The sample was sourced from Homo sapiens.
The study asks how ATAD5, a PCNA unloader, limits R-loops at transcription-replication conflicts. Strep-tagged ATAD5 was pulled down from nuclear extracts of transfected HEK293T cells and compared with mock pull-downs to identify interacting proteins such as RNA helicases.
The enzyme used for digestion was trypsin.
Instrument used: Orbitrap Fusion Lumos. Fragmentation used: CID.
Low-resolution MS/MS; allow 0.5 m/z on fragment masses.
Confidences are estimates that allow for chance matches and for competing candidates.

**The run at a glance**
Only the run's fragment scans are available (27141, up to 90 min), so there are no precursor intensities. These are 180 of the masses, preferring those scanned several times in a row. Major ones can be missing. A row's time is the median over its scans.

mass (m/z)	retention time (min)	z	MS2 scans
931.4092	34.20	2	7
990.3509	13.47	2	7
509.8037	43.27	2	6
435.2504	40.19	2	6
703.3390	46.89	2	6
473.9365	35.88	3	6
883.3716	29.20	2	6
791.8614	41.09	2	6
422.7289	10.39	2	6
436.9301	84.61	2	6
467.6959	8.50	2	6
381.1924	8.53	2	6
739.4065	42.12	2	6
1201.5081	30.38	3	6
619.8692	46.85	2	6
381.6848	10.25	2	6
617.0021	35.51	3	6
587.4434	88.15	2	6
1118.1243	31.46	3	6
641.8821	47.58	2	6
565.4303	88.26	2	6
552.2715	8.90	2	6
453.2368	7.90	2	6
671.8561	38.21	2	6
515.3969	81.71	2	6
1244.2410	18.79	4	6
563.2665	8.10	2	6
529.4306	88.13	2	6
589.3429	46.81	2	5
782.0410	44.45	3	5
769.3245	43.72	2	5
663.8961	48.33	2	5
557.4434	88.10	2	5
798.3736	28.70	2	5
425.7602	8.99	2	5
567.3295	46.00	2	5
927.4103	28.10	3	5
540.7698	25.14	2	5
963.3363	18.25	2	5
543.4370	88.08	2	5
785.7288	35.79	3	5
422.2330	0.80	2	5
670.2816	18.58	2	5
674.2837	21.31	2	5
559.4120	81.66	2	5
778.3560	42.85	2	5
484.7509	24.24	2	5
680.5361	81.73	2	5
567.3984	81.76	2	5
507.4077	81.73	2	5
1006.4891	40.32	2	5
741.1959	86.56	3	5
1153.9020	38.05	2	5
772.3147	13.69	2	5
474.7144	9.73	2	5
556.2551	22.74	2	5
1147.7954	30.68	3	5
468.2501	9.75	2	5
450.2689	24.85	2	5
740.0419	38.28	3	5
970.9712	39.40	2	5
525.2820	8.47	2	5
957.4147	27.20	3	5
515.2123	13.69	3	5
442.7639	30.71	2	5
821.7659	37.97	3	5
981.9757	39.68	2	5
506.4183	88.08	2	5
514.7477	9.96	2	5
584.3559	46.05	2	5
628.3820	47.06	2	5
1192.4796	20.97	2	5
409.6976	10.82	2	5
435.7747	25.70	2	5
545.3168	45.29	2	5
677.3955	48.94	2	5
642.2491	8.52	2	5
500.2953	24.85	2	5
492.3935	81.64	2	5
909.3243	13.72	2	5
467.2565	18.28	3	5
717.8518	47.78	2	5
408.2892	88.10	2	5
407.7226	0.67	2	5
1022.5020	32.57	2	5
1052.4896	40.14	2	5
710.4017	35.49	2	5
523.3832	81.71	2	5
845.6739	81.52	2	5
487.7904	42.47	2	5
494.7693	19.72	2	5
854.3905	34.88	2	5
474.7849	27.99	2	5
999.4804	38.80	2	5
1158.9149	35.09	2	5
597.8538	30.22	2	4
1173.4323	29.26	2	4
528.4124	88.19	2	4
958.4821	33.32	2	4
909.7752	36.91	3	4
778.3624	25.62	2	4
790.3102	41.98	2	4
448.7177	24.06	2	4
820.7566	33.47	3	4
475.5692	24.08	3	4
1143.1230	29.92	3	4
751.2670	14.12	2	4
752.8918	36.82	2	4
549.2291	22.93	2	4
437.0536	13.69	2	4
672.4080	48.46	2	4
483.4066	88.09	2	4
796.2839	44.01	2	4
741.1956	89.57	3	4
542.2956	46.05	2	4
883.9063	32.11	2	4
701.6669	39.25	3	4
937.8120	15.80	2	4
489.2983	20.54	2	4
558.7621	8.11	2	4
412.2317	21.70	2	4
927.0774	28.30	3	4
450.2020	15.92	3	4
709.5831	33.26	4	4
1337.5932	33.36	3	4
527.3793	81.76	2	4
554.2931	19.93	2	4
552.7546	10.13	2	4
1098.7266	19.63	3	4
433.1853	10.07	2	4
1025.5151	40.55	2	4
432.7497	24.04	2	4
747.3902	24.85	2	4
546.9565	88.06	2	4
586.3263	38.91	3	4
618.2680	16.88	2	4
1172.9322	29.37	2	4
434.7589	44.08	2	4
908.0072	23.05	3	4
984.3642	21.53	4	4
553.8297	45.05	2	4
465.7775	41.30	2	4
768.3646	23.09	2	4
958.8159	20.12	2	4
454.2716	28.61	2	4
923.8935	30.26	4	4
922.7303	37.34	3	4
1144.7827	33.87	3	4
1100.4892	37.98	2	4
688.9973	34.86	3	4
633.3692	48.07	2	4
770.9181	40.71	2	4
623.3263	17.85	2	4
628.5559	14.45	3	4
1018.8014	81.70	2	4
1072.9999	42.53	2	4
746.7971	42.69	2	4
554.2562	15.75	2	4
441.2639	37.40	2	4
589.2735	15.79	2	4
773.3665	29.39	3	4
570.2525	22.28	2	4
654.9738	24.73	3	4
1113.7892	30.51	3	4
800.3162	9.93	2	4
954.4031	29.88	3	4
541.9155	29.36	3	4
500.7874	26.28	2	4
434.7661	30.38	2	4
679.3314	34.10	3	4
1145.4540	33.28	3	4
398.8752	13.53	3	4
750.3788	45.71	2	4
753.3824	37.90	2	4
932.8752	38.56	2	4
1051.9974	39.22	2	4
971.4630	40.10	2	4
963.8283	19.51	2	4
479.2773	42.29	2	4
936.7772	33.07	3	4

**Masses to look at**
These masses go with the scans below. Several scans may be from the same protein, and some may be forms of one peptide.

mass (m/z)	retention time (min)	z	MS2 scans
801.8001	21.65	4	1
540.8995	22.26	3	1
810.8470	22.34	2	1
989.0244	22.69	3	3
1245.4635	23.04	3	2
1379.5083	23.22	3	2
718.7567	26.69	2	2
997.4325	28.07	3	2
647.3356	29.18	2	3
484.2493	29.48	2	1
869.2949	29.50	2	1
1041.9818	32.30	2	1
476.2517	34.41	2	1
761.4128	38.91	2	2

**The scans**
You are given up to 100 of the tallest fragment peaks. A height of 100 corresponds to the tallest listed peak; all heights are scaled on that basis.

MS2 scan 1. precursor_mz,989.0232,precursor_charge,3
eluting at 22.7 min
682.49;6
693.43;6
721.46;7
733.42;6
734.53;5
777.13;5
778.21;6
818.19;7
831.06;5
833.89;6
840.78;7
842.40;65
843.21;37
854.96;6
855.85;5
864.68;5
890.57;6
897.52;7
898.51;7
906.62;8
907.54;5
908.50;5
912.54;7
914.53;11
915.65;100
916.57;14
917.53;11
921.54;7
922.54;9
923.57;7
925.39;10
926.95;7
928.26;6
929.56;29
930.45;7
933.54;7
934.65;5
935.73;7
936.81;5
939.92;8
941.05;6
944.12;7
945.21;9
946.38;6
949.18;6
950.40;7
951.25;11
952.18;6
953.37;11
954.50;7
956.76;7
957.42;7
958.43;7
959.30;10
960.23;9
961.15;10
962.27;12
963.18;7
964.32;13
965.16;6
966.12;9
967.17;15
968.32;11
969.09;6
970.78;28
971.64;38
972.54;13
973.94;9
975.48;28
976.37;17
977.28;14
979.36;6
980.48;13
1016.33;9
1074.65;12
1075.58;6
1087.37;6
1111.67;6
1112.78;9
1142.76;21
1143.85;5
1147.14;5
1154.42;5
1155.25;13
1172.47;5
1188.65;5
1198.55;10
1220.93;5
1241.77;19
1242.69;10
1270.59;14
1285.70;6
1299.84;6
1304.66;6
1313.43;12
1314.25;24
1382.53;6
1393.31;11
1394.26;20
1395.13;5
Ions assigned: nothing assigned
Ranking: no peptide assigned

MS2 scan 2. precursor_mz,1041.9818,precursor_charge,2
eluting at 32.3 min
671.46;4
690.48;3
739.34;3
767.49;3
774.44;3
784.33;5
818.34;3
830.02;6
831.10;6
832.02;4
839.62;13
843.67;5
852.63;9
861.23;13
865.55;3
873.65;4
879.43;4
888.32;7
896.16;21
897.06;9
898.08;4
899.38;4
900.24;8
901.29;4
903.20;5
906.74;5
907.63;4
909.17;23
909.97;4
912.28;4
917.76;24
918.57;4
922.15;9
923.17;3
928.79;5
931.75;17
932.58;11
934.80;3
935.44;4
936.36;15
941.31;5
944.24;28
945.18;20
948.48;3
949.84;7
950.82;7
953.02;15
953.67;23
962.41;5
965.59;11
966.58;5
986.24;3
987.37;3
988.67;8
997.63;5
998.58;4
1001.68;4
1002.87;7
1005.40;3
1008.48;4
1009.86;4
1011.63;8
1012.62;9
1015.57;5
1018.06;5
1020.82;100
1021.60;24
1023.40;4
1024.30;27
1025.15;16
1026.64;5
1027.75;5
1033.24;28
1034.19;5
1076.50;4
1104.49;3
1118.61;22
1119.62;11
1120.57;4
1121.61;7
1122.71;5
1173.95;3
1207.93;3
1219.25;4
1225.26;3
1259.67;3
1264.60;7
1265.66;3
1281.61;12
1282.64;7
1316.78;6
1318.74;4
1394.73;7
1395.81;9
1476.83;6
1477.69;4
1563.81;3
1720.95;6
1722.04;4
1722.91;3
Ions assigned:
b7-18: 671.46
y6: 767.49
a8: 774.44
b15^2: 861.23
b16^2: 917.76
y8-17: 948.48
b17^2: 953.02
b9: 962.41
y8: 965.59
y8 iso1: 966.58
precursor-18^2: 1033.24
b10: 1118.61
b10 iso1: 1119.62
y9: 1121.61
y9 iso1: 1122.71
y10-17: 1264.60
y10-17 iso1: 1265.66
y10: 1281.61
y10 iso1: 1282.64
b12: 1316.78
y11: 1394.73
b13: 1476.83
b13 iso1: 1477.69
b14: 1563.81
b15: 1720.95
b15 iso1: 1722.04
Ranking: {"LASC[Carbamidomethyl]GSLLC[Carbamidomethyl]RPTC[Carbamidomethyl]SR[Deamidated]LAC[Carbamidomethyl]": "strong"}

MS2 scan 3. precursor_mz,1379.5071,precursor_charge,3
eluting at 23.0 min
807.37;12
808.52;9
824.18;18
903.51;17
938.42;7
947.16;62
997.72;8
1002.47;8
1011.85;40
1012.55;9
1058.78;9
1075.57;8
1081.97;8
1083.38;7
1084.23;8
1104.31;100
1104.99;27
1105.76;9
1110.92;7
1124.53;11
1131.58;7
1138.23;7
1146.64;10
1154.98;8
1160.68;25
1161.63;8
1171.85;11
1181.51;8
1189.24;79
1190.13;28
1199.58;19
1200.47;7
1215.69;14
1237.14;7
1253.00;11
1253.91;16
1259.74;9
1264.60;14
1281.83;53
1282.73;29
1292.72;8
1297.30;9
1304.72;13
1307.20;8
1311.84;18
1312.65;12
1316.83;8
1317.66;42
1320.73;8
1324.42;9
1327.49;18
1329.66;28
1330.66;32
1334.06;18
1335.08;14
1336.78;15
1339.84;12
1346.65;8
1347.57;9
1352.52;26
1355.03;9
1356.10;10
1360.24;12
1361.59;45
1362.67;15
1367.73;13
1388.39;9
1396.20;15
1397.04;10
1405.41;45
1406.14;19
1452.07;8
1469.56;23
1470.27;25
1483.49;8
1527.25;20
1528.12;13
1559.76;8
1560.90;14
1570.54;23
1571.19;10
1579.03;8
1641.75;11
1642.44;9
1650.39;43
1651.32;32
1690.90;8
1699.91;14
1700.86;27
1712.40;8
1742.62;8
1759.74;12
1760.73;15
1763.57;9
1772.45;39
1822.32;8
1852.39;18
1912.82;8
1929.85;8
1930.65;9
Ions assigned:
y15^2: 1011.85
b10: 1084.23
y17^2: 1104.31
y19^2: 1189.24
b11: 1199.58
b11 iso1: 1200.47
b23-18^2: 1237.14
y21^2: 1281.83
y33^3: 1317.66
b12: 1327.49
y10: 1330.66
y23^2: 1405.41
y24^2 or y11-17: 1469.56
y25^2: 1527.25
y26^2: 1570.54
y27^2: 1650.39
b16-17: 1742.62
b16: 1759.74
b16 iso1: 1760.73
y30^2: 1772.45
y31^2: 1852.39
b18-17: 1912.82
b18: 1929.85
b18 iso1: 1930.65
Ranking: {"VSSC[Carbamidomethyl]C[Carbamidomethyl]GSVC[Carbamidomethyl]SDQSC[Carbamidomethyl]GQGLGQESC[Carbamidomethyl]C[Carbamidomethyl]RPSC[Carbamidomethyl]C[Carbamidomethyl]Q[Deamidated]TTC[Carbamidomethyl]C[Carbamidomethyl]R": "moderate", "VSSC[Carbamidomethyl]C[Carbamidomethyl]GSVC[Carbamidomethyl]SDQSC[Carbamidomethyl]GQGLGQ[Deamidated]ESC[Carbamidomethyl]C[Carbamidomethyl]RPSC[Carbamidomethyl]C[Carbamidomethyl]QTTC[Carbamidomethyl]C[Carbamidomethyl]R": "very weak", "VSSC[Carbamidomethyl]C[Carbamidomethyl]GSVC[Carbamidomethyl]SDQSC[Carbamidomethyl]GQ[Deamidated]GLGQESC[Carbamidomethyl]C[Carbamidomethyl]RPSC[Carbamidomethyl]C[Carbamidomethyl]QTTC[Carbamidomethyl]C[Carbamidomethyl]R": "very weak"}

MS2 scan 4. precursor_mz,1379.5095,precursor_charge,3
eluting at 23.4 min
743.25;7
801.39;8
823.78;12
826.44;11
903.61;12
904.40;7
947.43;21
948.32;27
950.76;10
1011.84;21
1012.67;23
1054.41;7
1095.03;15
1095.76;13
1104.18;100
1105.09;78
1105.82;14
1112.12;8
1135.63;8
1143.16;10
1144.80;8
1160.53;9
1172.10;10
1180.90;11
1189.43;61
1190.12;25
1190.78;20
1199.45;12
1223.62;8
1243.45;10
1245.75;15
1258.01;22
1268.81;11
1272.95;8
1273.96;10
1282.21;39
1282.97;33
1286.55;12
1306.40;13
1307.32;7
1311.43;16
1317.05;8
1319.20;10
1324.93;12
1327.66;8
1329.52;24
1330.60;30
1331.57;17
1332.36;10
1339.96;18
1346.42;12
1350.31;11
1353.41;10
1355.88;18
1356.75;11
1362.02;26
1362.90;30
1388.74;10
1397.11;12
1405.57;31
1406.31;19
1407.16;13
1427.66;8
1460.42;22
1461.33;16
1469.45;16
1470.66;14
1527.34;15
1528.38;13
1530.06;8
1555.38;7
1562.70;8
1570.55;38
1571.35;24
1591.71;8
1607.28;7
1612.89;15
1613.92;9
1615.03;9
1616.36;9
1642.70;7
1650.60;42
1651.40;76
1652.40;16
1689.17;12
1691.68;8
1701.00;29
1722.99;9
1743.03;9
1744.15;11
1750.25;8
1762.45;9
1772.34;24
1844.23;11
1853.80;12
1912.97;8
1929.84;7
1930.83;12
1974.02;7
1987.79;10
Ions assigned:
y6: 826.44
y14^2: 947.43
y17^2: 1104.18
y19^2: 1189.43
b11: 1199.45
y21-18^2: 1272.95
y21^2: 1282.21
b24-18^2: 1317.05
b12: 1327.66
y10: 1330.60
y10 iso1: 1331.57
y22^2: 1362.02
y23^2: 1405.57
y24^2 or y11-17: 1469.45
y25^2: 1527.34
y26^2: 1570.55
y27^2: 1650.60
y30^2: 1772.34
b18: 1929.84
Ranking: {"VSSC[Carbamidomethyl]C[Carbamidomethyl]GSVC[Carbamidomethyl]SDQSC[Carbamidomethyl]GQGLGQESC[Carbamidomethyl]C[Carbamidomethyl]RPSC[Carbamidomethyl]C[Carbamidomethyl]Q[Deamidated]TTC[Carbamidomethyl]C[Carbamidomethyl]R": "strong"}

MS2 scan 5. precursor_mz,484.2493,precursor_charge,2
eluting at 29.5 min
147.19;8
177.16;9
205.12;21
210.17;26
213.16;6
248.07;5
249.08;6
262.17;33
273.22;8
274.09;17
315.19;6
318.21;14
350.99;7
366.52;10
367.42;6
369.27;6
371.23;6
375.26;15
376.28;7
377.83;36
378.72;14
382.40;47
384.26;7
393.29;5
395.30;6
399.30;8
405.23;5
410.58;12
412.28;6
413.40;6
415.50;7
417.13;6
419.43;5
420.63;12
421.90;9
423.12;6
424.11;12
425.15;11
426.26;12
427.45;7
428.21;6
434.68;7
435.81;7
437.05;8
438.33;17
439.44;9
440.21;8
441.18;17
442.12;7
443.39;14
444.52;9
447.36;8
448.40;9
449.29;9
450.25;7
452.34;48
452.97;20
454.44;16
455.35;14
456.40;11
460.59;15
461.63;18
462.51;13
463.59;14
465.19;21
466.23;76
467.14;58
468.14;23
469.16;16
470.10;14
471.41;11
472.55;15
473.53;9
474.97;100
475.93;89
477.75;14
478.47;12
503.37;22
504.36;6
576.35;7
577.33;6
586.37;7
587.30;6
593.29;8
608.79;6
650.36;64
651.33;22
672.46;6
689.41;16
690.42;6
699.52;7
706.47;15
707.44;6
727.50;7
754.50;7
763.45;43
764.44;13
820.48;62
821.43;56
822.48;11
Ions assigned:
y1: 147.19
a2: 177.16
b2: 205.12
y2: 262.17
b3: 318.21
y3: 375.26
y6^2: 382.40
b4: 465.19
precursor-18^2: 474.97
y4: 503.37
y4 iso1: 504.36
b5-17: 576.35
b5: 593.29
y5: 650.36
y5 iso1: 651.33
b6-17: 689.41
b6-17 iso1: 690.42
b6: 706.47
b6 iso1: 707.44
y6: 763.45
y6 iso1: 764.44
y7: 820.48
Ranking: {"FGLM[Oxidation]QLDK": "very strong"}

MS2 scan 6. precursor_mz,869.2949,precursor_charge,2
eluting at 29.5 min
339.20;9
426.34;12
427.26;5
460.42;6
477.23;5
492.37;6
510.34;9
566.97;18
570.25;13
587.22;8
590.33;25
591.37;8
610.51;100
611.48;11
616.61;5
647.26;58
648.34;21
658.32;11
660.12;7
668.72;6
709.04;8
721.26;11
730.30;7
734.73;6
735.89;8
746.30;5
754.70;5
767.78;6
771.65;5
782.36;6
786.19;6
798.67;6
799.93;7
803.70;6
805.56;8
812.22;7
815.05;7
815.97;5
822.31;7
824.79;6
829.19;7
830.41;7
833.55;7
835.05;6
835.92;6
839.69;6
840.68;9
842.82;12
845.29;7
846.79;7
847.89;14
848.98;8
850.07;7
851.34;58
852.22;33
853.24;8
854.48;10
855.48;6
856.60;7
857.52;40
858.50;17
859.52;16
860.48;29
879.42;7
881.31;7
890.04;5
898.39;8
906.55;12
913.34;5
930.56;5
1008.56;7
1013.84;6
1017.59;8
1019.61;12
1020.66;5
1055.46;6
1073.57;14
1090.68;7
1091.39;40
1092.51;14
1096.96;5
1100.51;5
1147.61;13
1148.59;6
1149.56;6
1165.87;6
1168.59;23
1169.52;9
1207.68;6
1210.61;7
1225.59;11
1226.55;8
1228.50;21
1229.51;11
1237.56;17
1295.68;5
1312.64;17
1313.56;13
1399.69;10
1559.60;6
Ions assigned:
y2: 339.20
y3: 426.34
b4-18: 492.37
b4: 510.34
y5: 570.25
b5: 647.26
b5 iso1: 648.34
y6: 721.26
b7: 857.52
b7 iso1: 858.50
precursor-18^2: 860.48
y7: 881.31
b8: 1017.59
y9: 1091.39
y9 iso1: 1092.51
b9: 1168.59
b9 iso1: 1169.52
b10-18: 1207.68
y10-18: 1210.61
b10: 1225.59
b10 iso1: 1226.55
y10: 1228.50
y10 iso1: 1229.51
b11: 1312.64
b11 iso1: 1313.56
b12: 1399.69
b13: 1559.60
Ranking: {"TTC[Carbamidomethyl]FHPIC[Carbamidomethyl]C[Trioxidation]GSSC[Carbamidomethyl]C[Carbamidomethyl]": "strong"}

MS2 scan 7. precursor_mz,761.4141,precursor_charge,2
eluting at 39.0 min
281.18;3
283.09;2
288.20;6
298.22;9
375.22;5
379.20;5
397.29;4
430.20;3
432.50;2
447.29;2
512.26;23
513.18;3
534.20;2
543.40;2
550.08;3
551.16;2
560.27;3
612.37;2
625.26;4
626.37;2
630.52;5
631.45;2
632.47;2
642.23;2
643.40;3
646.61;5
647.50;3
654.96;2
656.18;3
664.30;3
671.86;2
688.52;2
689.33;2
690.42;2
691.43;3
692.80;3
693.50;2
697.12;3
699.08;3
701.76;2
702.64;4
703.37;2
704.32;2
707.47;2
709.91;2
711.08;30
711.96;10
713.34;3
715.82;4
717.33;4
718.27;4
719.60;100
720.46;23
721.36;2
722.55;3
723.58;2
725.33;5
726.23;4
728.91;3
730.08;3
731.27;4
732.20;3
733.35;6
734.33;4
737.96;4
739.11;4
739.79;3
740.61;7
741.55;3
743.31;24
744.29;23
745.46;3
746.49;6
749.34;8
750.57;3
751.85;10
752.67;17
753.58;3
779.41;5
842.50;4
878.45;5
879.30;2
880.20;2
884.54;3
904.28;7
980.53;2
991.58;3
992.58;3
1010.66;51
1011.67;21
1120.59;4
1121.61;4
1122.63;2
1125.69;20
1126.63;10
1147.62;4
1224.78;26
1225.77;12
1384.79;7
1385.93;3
Ions assigned:
b2: 298.22
y3: 375.22
b3-18: 379.20
b3: 397.29
b4: 512.26
b4 iso1: 513.18
y6-18: 612.37
y6: 630.52
y6 iso1: 631.45
y7: 743.31
precursor-18^2: 752.67
b7: 779.41
y8: 842.50
y10: 1010.66
y10 iso1: 1011.67
y11: 1125.69
y11 iso1: 1126.63
b11: 1147.62
y12: 1224.78
y12 iso1: 1225.77
y13: 1384.79
y13 iso1: 1385.93
Ranking: {"HC[Carbamidomethyl]VDPAVIAAIISR": "very strong"}

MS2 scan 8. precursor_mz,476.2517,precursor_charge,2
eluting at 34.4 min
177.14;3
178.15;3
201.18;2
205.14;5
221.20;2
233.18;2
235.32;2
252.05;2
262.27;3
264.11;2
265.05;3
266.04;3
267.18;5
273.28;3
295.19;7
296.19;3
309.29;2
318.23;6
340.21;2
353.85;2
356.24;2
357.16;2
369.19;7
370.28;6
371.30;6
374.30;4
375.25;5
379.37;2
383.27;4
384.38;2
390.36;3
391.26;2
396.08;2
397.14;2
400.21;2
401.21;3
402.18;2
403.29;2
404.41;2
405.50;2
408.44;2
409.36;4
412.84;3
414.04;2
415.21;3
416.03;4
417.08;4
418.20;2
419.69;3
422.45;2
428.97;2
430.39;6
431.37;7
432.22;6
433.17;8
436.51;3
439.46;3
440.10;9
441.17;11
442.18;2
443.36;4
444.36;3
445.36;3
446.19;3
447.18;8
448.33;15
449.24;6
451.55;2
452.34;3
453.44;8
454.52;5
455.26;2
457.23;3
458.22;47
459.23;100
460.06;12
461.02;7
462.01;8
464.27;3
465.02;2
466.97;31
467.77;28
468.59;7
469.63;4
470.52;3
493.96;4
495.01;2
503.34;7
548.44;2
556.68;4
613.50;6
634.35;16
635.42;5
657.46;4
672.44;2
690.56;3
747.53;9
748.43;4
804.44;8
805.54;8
Relative to scan 5, the neutral mass is about 16.00 Da lighter. Shared peaks include scan 5's b2, b3, y2, y3 and y4. Shifted by that mass: scan 5's y5 to 634.35, y6 to 747.53, y7 to 804.44.
Ions assigned:
a2: 177.14
b2: 205.14
y2: 262.27
b3: 318.23
y3: 375.25
precursor-18^2: 466.97
y4: 503.34
y5: 634.35
y5 iso1: 635.42
b6-18: 672.44
y6: 747.53
y6 iso1: 748.43
y7: 804.44
Ranking: {"FGLMQLDK": "very strong"}

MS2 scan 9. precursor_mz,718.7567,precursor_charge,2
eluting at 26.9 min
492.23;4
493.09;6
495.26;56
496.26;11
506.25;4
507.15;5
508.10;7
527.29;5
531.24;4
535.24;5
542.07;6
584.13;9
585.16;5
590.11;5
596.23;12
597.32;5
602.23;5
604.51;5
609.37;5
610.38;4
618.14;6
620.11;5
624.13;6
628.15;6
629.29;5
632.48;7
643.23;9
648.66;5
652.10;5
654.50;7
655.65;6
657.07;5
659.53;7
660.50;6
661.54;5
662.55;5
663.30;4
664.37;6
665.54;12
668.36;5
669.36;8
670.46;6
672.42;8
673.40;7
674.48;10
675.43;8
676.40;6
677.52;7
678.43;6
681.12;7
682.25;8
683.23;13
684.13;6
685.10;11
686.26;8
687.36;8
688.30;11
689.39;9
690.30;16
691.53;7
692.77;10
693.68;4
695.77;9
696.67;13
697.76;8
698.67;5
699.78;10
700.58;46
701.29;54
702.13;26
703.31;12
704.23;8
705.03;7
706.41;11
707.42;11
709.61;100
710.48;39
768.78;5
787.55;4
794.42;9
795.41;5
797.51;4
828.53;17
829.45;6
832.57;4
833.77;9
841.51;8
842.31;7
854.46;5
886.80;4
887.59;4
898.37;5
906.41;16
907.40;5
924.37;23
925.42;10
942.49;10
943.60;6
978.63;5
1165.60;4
Ions assigned:
b4: 492.23
y3: 495.26
y3 iso1: 496.26
y4: 596.23
y4 iso1: 597.32
b5: 643.23
precursor-18^2: 709.61
y6: 794.42
y6 iso1: 795.41
b8-18: 924.37
b8-18 iso1: 925.42
b8: 942.49
b8 iso1: 943.60
Ranking: {"C[Carbamidomethyl]PFSC[Trioxidation]PTTC[Carbamidomethyl]C[Carbamidomethyl]R": "strong"}

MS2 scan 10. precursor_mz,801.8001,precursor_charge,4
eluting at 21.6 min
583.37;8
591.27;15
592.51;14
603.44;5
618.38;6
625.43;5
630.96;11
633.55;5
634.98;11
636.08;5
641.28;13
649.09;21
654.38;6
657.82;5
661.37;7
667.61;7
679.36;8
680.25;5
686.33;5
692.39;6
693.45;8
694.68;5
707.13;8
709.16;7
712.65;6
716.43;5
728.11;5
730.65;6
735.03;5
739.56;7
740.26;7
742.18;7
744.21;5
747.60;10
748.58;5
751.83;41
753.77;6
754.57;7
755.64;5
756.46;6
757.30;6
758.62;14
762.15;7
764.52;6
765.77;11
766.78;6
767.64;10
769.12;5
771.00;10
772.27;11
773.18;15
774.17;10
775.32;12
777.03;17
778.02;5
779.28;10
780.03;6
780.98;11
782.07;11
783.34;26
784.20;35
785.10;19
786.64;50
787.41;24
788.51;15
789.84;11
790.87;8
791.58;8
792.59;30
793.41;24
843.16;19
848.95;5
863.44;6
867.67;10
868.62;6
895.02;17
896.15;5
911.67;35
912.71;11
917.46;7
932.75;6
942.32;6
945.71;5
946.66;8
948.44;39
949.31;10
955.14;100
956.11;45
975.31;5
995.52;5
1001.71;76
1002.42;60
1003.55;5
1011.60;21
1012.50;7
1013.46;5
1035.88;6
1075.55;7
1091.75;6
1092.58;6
Ions assigned:
y5: 641.28
b5: 679.36
b7: 863.44
y14^2: 911.67
y22^3: 948.44
y15^2: 955.14
y23^3: 1001.71
y16^2: 1011.60
Ranking: {"TTC[Carbamidomethyl]C[Carbamidomethyl]RPSC[Carbamidomethyl]C[Carbamidomethyl]ISSC[Carbamidomethyl]C[Carbamidomethyl]RPSC[Carbamidomethyl]C[Carbamidomethyl]ISSC[Carbamidomethyl]C[Carbamidomethyl]K": "very strong"}

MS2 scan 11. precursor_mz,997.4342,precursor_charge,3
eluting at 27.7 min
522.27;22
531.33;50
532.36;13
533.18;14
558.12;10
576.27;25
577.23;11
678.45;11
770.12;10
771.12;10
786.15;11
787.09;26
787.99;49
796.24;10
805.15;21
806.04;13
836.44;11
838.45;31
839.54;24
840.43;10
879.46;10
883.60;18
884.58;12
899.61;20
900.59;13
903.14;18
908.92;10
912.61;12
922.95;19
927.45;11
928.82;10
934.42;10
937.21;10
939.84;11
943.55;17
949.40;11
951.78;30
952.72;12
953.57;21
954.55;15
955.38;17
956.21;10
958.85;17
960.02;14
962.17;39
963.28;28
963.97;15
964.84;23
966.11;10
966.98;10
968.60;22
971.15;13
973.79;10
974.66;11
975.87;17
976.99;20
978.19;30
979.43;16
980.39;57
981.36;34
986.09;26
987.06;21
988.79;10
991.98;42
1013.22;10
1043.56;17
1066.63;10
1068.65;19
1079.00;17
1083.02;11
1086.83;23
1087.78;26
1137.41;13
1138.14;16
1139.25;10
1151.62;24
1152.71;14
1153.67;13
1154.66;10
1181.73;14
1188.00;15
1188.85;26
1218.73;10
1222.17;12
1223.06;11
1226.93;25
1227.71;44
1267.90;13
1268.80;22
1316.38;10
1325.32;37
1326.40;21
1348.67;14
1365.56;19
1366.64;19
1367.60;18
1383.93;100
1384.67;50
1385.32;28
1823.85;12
Ions assigned:
y4: 522.27
y5: 678.45
y14^2: 805.15
y6: 838.45
y7: 951.78
y7 iso1: 952.72
b17^2: 963.97
b9: 1066.63
y18^2: 1086.83
y19^2: 1137.41
y9: 1151.62
y9 iso1: 1152.71
y20^2: 1188.00
y21^2: 1267.90
b11-17: 1365.56
b11-17 iso1: 1366.64
Ranking: {"QPAC[Carbamidomethyl]C[Carbamidomethyl]TTSC[Carbamidomethyl]C[Carbamidomethyl]RPSSSVSLLC[Carbamidomethyl]RPVC[Trioxidation]R": "moderate"}

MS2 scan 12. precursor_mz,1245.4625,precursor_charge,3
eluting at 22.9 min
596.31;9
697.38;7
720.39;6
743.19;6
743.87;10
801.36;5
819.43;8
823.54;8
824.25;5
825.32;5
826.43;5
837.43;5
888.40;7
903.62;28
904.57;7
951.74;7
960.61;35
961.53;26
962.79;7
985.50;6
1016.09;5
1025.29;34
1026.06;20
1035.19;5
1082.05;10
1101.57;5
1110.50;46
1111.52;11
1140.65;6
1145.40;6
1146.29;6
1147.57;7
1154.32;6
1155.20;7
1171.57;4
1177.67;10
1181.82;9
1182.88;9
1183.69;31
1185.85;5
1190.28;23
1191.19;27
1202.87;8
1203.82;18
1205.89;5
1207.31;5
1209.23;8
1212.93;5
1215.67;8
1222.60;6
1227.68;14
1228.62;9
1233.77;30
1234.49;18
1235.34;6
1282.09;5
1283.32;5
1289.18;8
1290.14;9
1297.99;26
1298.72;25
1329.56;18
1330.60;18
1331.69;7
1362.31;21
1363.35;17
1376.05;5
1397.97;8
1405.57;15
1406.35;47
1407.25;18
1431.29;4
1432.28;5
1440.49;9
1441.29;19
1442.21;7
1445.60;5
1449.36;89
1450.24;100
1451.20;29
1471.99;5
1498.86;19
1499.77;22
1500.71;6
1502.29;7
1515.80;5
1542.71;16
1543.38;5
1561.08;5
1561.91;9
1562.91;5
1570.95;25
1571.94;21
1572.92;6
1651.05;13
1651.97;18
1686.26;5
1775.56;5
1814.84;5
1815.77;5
Ions assigned:
y4: 596.31
y5: 697.38
b8: 837.43
y13^2: 903.62
y7: 985.50
y15^2: 1025.29
y16^2: 1082.05
y17^2: 1110.50
y8: 1145.40
y29^3: 1183.69
y18^2: 1190.28
b21^2: 1203.82
y19^2: 1233.77
y20-18^2: 1289.18
y20^2: 1297.99
y10: 1329.56
y10 iso1: 1330.60
y21^2: 1362.31
y22^2: 1406.35
y23-18^2: 1440.49
y23^2: 1449.36
y24^2: 1498.86
y25^2: 1542.71
y26^2: 1570.95
y27^2: 1651.05
b17: 1814.84
b17 iso1: 1815.77
Ranking: {"VSSC[Carbamidomethyl]C[Carbamidomethyl]GSVSSEQSC[Carbamidomethyl]GLEN[Deamidated]C[Carbamidomethyl]C[Carbamidomethyl]RPSC[Carbamidomethyl]C[Carbamidomethyl]QTTC[Carbamidomethyl]C[Carbamidomethyl]R": "strong"}

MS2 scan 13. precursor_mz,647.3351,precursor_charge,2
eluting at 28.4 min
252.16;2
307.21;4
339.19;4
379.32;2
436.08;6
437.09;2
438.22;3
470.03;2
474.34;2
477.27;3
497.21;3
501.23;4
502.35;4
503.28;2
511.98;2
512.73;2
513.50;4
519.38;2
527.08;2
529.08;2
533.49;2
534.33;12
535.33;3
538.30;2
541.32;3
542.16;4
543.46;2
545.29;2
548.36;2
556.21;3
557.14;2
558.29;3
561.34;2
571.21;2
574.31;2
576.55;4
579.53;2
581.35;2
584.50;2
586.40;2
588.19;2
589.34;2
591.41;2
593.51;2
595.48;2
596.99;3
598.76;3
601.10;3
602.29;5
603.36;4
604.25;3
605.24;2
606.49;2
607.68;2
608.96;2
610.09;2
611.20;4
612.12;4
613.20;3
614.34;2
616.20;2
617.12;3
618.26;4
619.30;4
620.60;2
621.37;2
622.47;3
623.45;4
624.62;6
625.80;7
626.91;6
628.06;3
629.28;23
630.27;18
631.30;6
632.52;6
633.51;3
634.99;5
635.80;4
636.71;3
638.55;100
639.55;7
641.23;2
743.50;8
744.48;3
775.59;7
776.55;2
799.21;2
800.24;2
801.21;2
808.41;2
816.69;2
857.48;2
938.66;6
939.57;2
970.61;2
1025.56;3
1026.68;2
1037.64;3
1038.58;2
Ions assigned:
y2: 307.21
y4: 477.27
b4-17: 502.35
b4-17 iso1: 503.28
y5: 534.33
y5 iso1: 535.33
b5-18: 629.28
precursor-18^2: 638.55
b6-17: 743.50
b6-17 iso1: 744.48
y7: 775.59
y7 iso1: 776.55
y8: 938.66
y8 iso1: 939.57
b9-17: 970.61
y9: 1037.64
y9 iso1: 1038.58
Ranking: {"QQVYQLGGIC[Carbamidomethyl]K": "moderate"}

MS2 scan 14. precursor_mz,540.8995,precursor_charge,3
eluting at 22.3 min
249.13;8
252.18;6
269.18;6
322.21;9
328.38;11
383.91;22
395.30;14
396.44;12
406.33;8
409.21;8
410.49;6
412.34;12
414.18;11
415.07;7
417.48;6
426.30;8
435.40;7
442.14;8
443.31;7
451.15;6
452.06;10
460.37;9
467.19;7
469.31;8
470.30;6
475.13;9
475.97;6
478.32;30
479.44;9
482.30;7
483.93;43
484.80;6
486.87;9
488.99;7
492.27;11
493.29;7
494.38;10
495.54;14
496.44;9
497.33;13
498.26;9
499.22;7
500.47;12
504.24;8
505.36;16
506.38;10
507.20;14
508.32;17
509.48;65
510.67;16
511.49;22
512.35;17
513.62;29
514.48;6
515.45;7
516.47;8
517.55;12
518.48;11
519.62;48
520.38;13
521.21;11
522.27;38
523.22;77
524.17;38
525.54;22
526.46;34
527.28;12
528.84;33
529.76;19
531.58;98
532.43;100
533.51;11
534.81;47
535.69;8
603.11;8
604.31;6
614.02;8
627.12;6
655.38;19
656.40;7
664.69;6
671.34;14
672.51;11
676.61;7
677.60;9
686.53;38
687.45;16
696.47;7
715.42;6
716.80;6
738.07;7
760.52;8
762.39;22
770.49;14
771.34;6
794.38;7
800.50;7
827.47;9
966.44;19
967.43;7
Ions assigned:
a2: 249.13
y5^2: 328.38
y3: 395.30
b3 or y7^2: 414.18
b7^2: 426.30
b8^2: 483.93
precursor-18^3: 534.81
b10^2: 614.02
y5: 655.38
y5 iso1: 656.40
y6: 770.49
y6 iso1: 771.34
b6: 794.38
y7: 827.47
b8: 966.44
b8 iso1: 967.43
Ranking: {"LYHGC[Carbamidomethyl]YGDIM[Oxidation]TM[Oxidation]K": "very strong"}

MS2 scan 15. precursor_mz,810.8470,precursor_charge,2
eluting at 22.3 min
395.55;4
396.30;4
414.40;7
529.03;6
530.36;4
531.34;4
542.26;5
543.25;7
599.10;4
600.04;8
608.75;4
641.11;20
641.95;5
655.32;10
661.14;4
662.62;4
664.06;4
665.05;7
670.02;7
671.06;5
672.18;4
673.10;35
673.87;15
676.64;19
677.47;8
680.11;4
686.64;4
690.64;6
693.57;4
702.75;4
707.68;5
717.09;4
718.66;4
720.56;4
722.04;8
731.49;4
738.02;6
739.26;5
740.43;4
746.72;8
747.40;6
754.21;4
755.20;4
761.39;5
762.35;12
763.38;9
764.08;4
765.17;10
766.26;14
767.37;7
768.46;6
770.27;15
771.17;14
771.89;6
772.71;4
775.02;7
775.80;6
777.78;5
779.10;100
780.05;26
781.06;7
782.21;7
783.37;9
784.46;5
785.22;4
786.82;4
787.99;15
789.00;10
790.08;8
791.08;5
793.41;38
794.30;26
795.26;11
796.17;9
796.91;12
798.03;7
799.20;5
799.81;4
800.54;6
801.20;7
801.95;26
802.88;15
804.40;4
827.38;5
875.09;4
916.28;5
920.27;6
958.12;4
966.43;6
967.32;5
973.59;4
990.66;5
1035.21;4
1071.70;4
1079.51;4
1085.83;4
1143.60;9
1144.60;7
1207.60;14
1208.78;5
The same neutral mass as scan 14, in a different charge state and at about the same time. The peaks in common include that scan's b8, y5, y6 and y7.
Ions assigned:
y4: 542.26
y5: 655.32
y11^2: 673.10
y6: 770.27
precursor-18^2: 801.95
y7: 827.38
b8: 966.43
b8 iso1: 967.32
b9: 1079.51
y10: 1207.60
y10 iso1: 1208.78
Ranking: {"LYHGC[Carbamidomethyl]YGDIM[Oxidation]TM[Oxidation]K": "very strong"}

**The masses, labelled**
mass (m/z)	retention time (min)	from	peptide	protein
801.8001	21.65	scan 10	TTC[Carbamidomethyl]C[Carbamidomethyl]RPSC[Carbamidomethyl]C[Carbamidomethyl]ISSC[Carbamidomethyl]C[Carbamidomethyl]RPSC[Carbamidomethyl]C[Carbamidomethyl]ISSC[Carbamidomethyl]C[Carbamidomethyl]K	KRTAP4-3 (or a close relative), a contaminant
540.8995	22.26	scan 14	LYHGC[Carbamidomethyl]YGDIM[Oxidation]TM[Oxidation]K	LYG2
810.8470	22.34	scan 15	LYHGC[Carbamidomethyl]YGDIM[Oxidation]TM[Oxidation]K	LYG2
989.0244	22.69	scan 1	unassigned	-
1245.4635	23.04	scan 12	VSSC[Carbamidomethyl]C[Carbamidomethyl]GSVSSEQSC[Carbamidomethyl]GLEN[Deamidated]C[Carbamidomethyl]C[Carbamidomethyl]RPSC[Carbamidomethyl]C[Carbamidomethyl]QTTC[Carbamidomethyl]C[Carbamidomethyl]R	KRTAP4-5 (or a close relative), a contaminant
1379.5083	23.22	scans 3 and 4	VSSC[Carbamidomethyl]C[Carbamidomethyl]GSVC[Carbamidomethyl]SDQSC[Carbamidomethyl]GQGLGQESC[Carbamidomethyl]C[Carbamidomethyl]RPSC[Carbamidomethyl]C[Carbamidomethyl]Q[Deamidated]TTC[Carbamidomethyl]C[Carbamidomethyl]R	KRTAP4-3 (or a close relative), a contaminant
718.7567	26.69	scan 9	C[Carbamidomethyl]PFSC[Trioxidation]PTTC[Carbamidomethyl]C[Carbamidomethyl]R	KRTAP4-3 (or a close relative), a contaminant
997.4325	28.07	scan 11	QPAC[Carbamidomethyl]C[Carbamidomethyl]TTSC[Carbamidomethyl]C[Carbamidomethyl]RPSSSVSLLC[Carbamidomethyl]RPVC[Trioxidation]R (uncertain)	KRTAP10-12 (or a close relative), a contaminant, if the peptide is right
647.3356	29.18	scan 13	QQVYQLGGIC[Carbamidomethyl]K (uncertain)	PKP1, if the peptide is right
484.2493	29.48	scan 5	FGLM[Oxidation]QLDK	LYG2
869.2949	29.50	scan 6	TTC[Carbamidomethyl]FHPIC[Carbamidomethyl]C[Trioxidation]GSSC[Carbamidomethyl]C[Carbamidomethyl]	KRTAP4-3 (or a close relative), a contaminant
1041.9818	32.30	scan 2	LASC[Carbamidomethyl]GSLLC[Carbamidomethyl]RPTC[Carbamidomethyl]SR[Deamidated]LAC[Carbamidomethyl]	KRTAP10-12 (or a close relative), a contaminant
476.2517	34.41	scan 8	FGLMQLDK	LYG2
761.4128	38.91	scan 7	HC[Carbamidomethyl]VDPAVIAAIISR	LYG2

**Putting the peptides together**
- Scans 3, 4, 6, 9 and 10: 4 peptides of Keratin-associated protein 4-3 (KRTAP4-3, Q9BYR4), a common contaminant. These scans cover residues 2-61 and 171-195 of its 195 residues.
- Scans 5, 7, 8, 14 and 15: 3 peptides of Lysozyme g-like protein 2 (LYG2, Q86SG7). These scans cover residues 35-47, 91-104 and 123-130 of its 212 residues.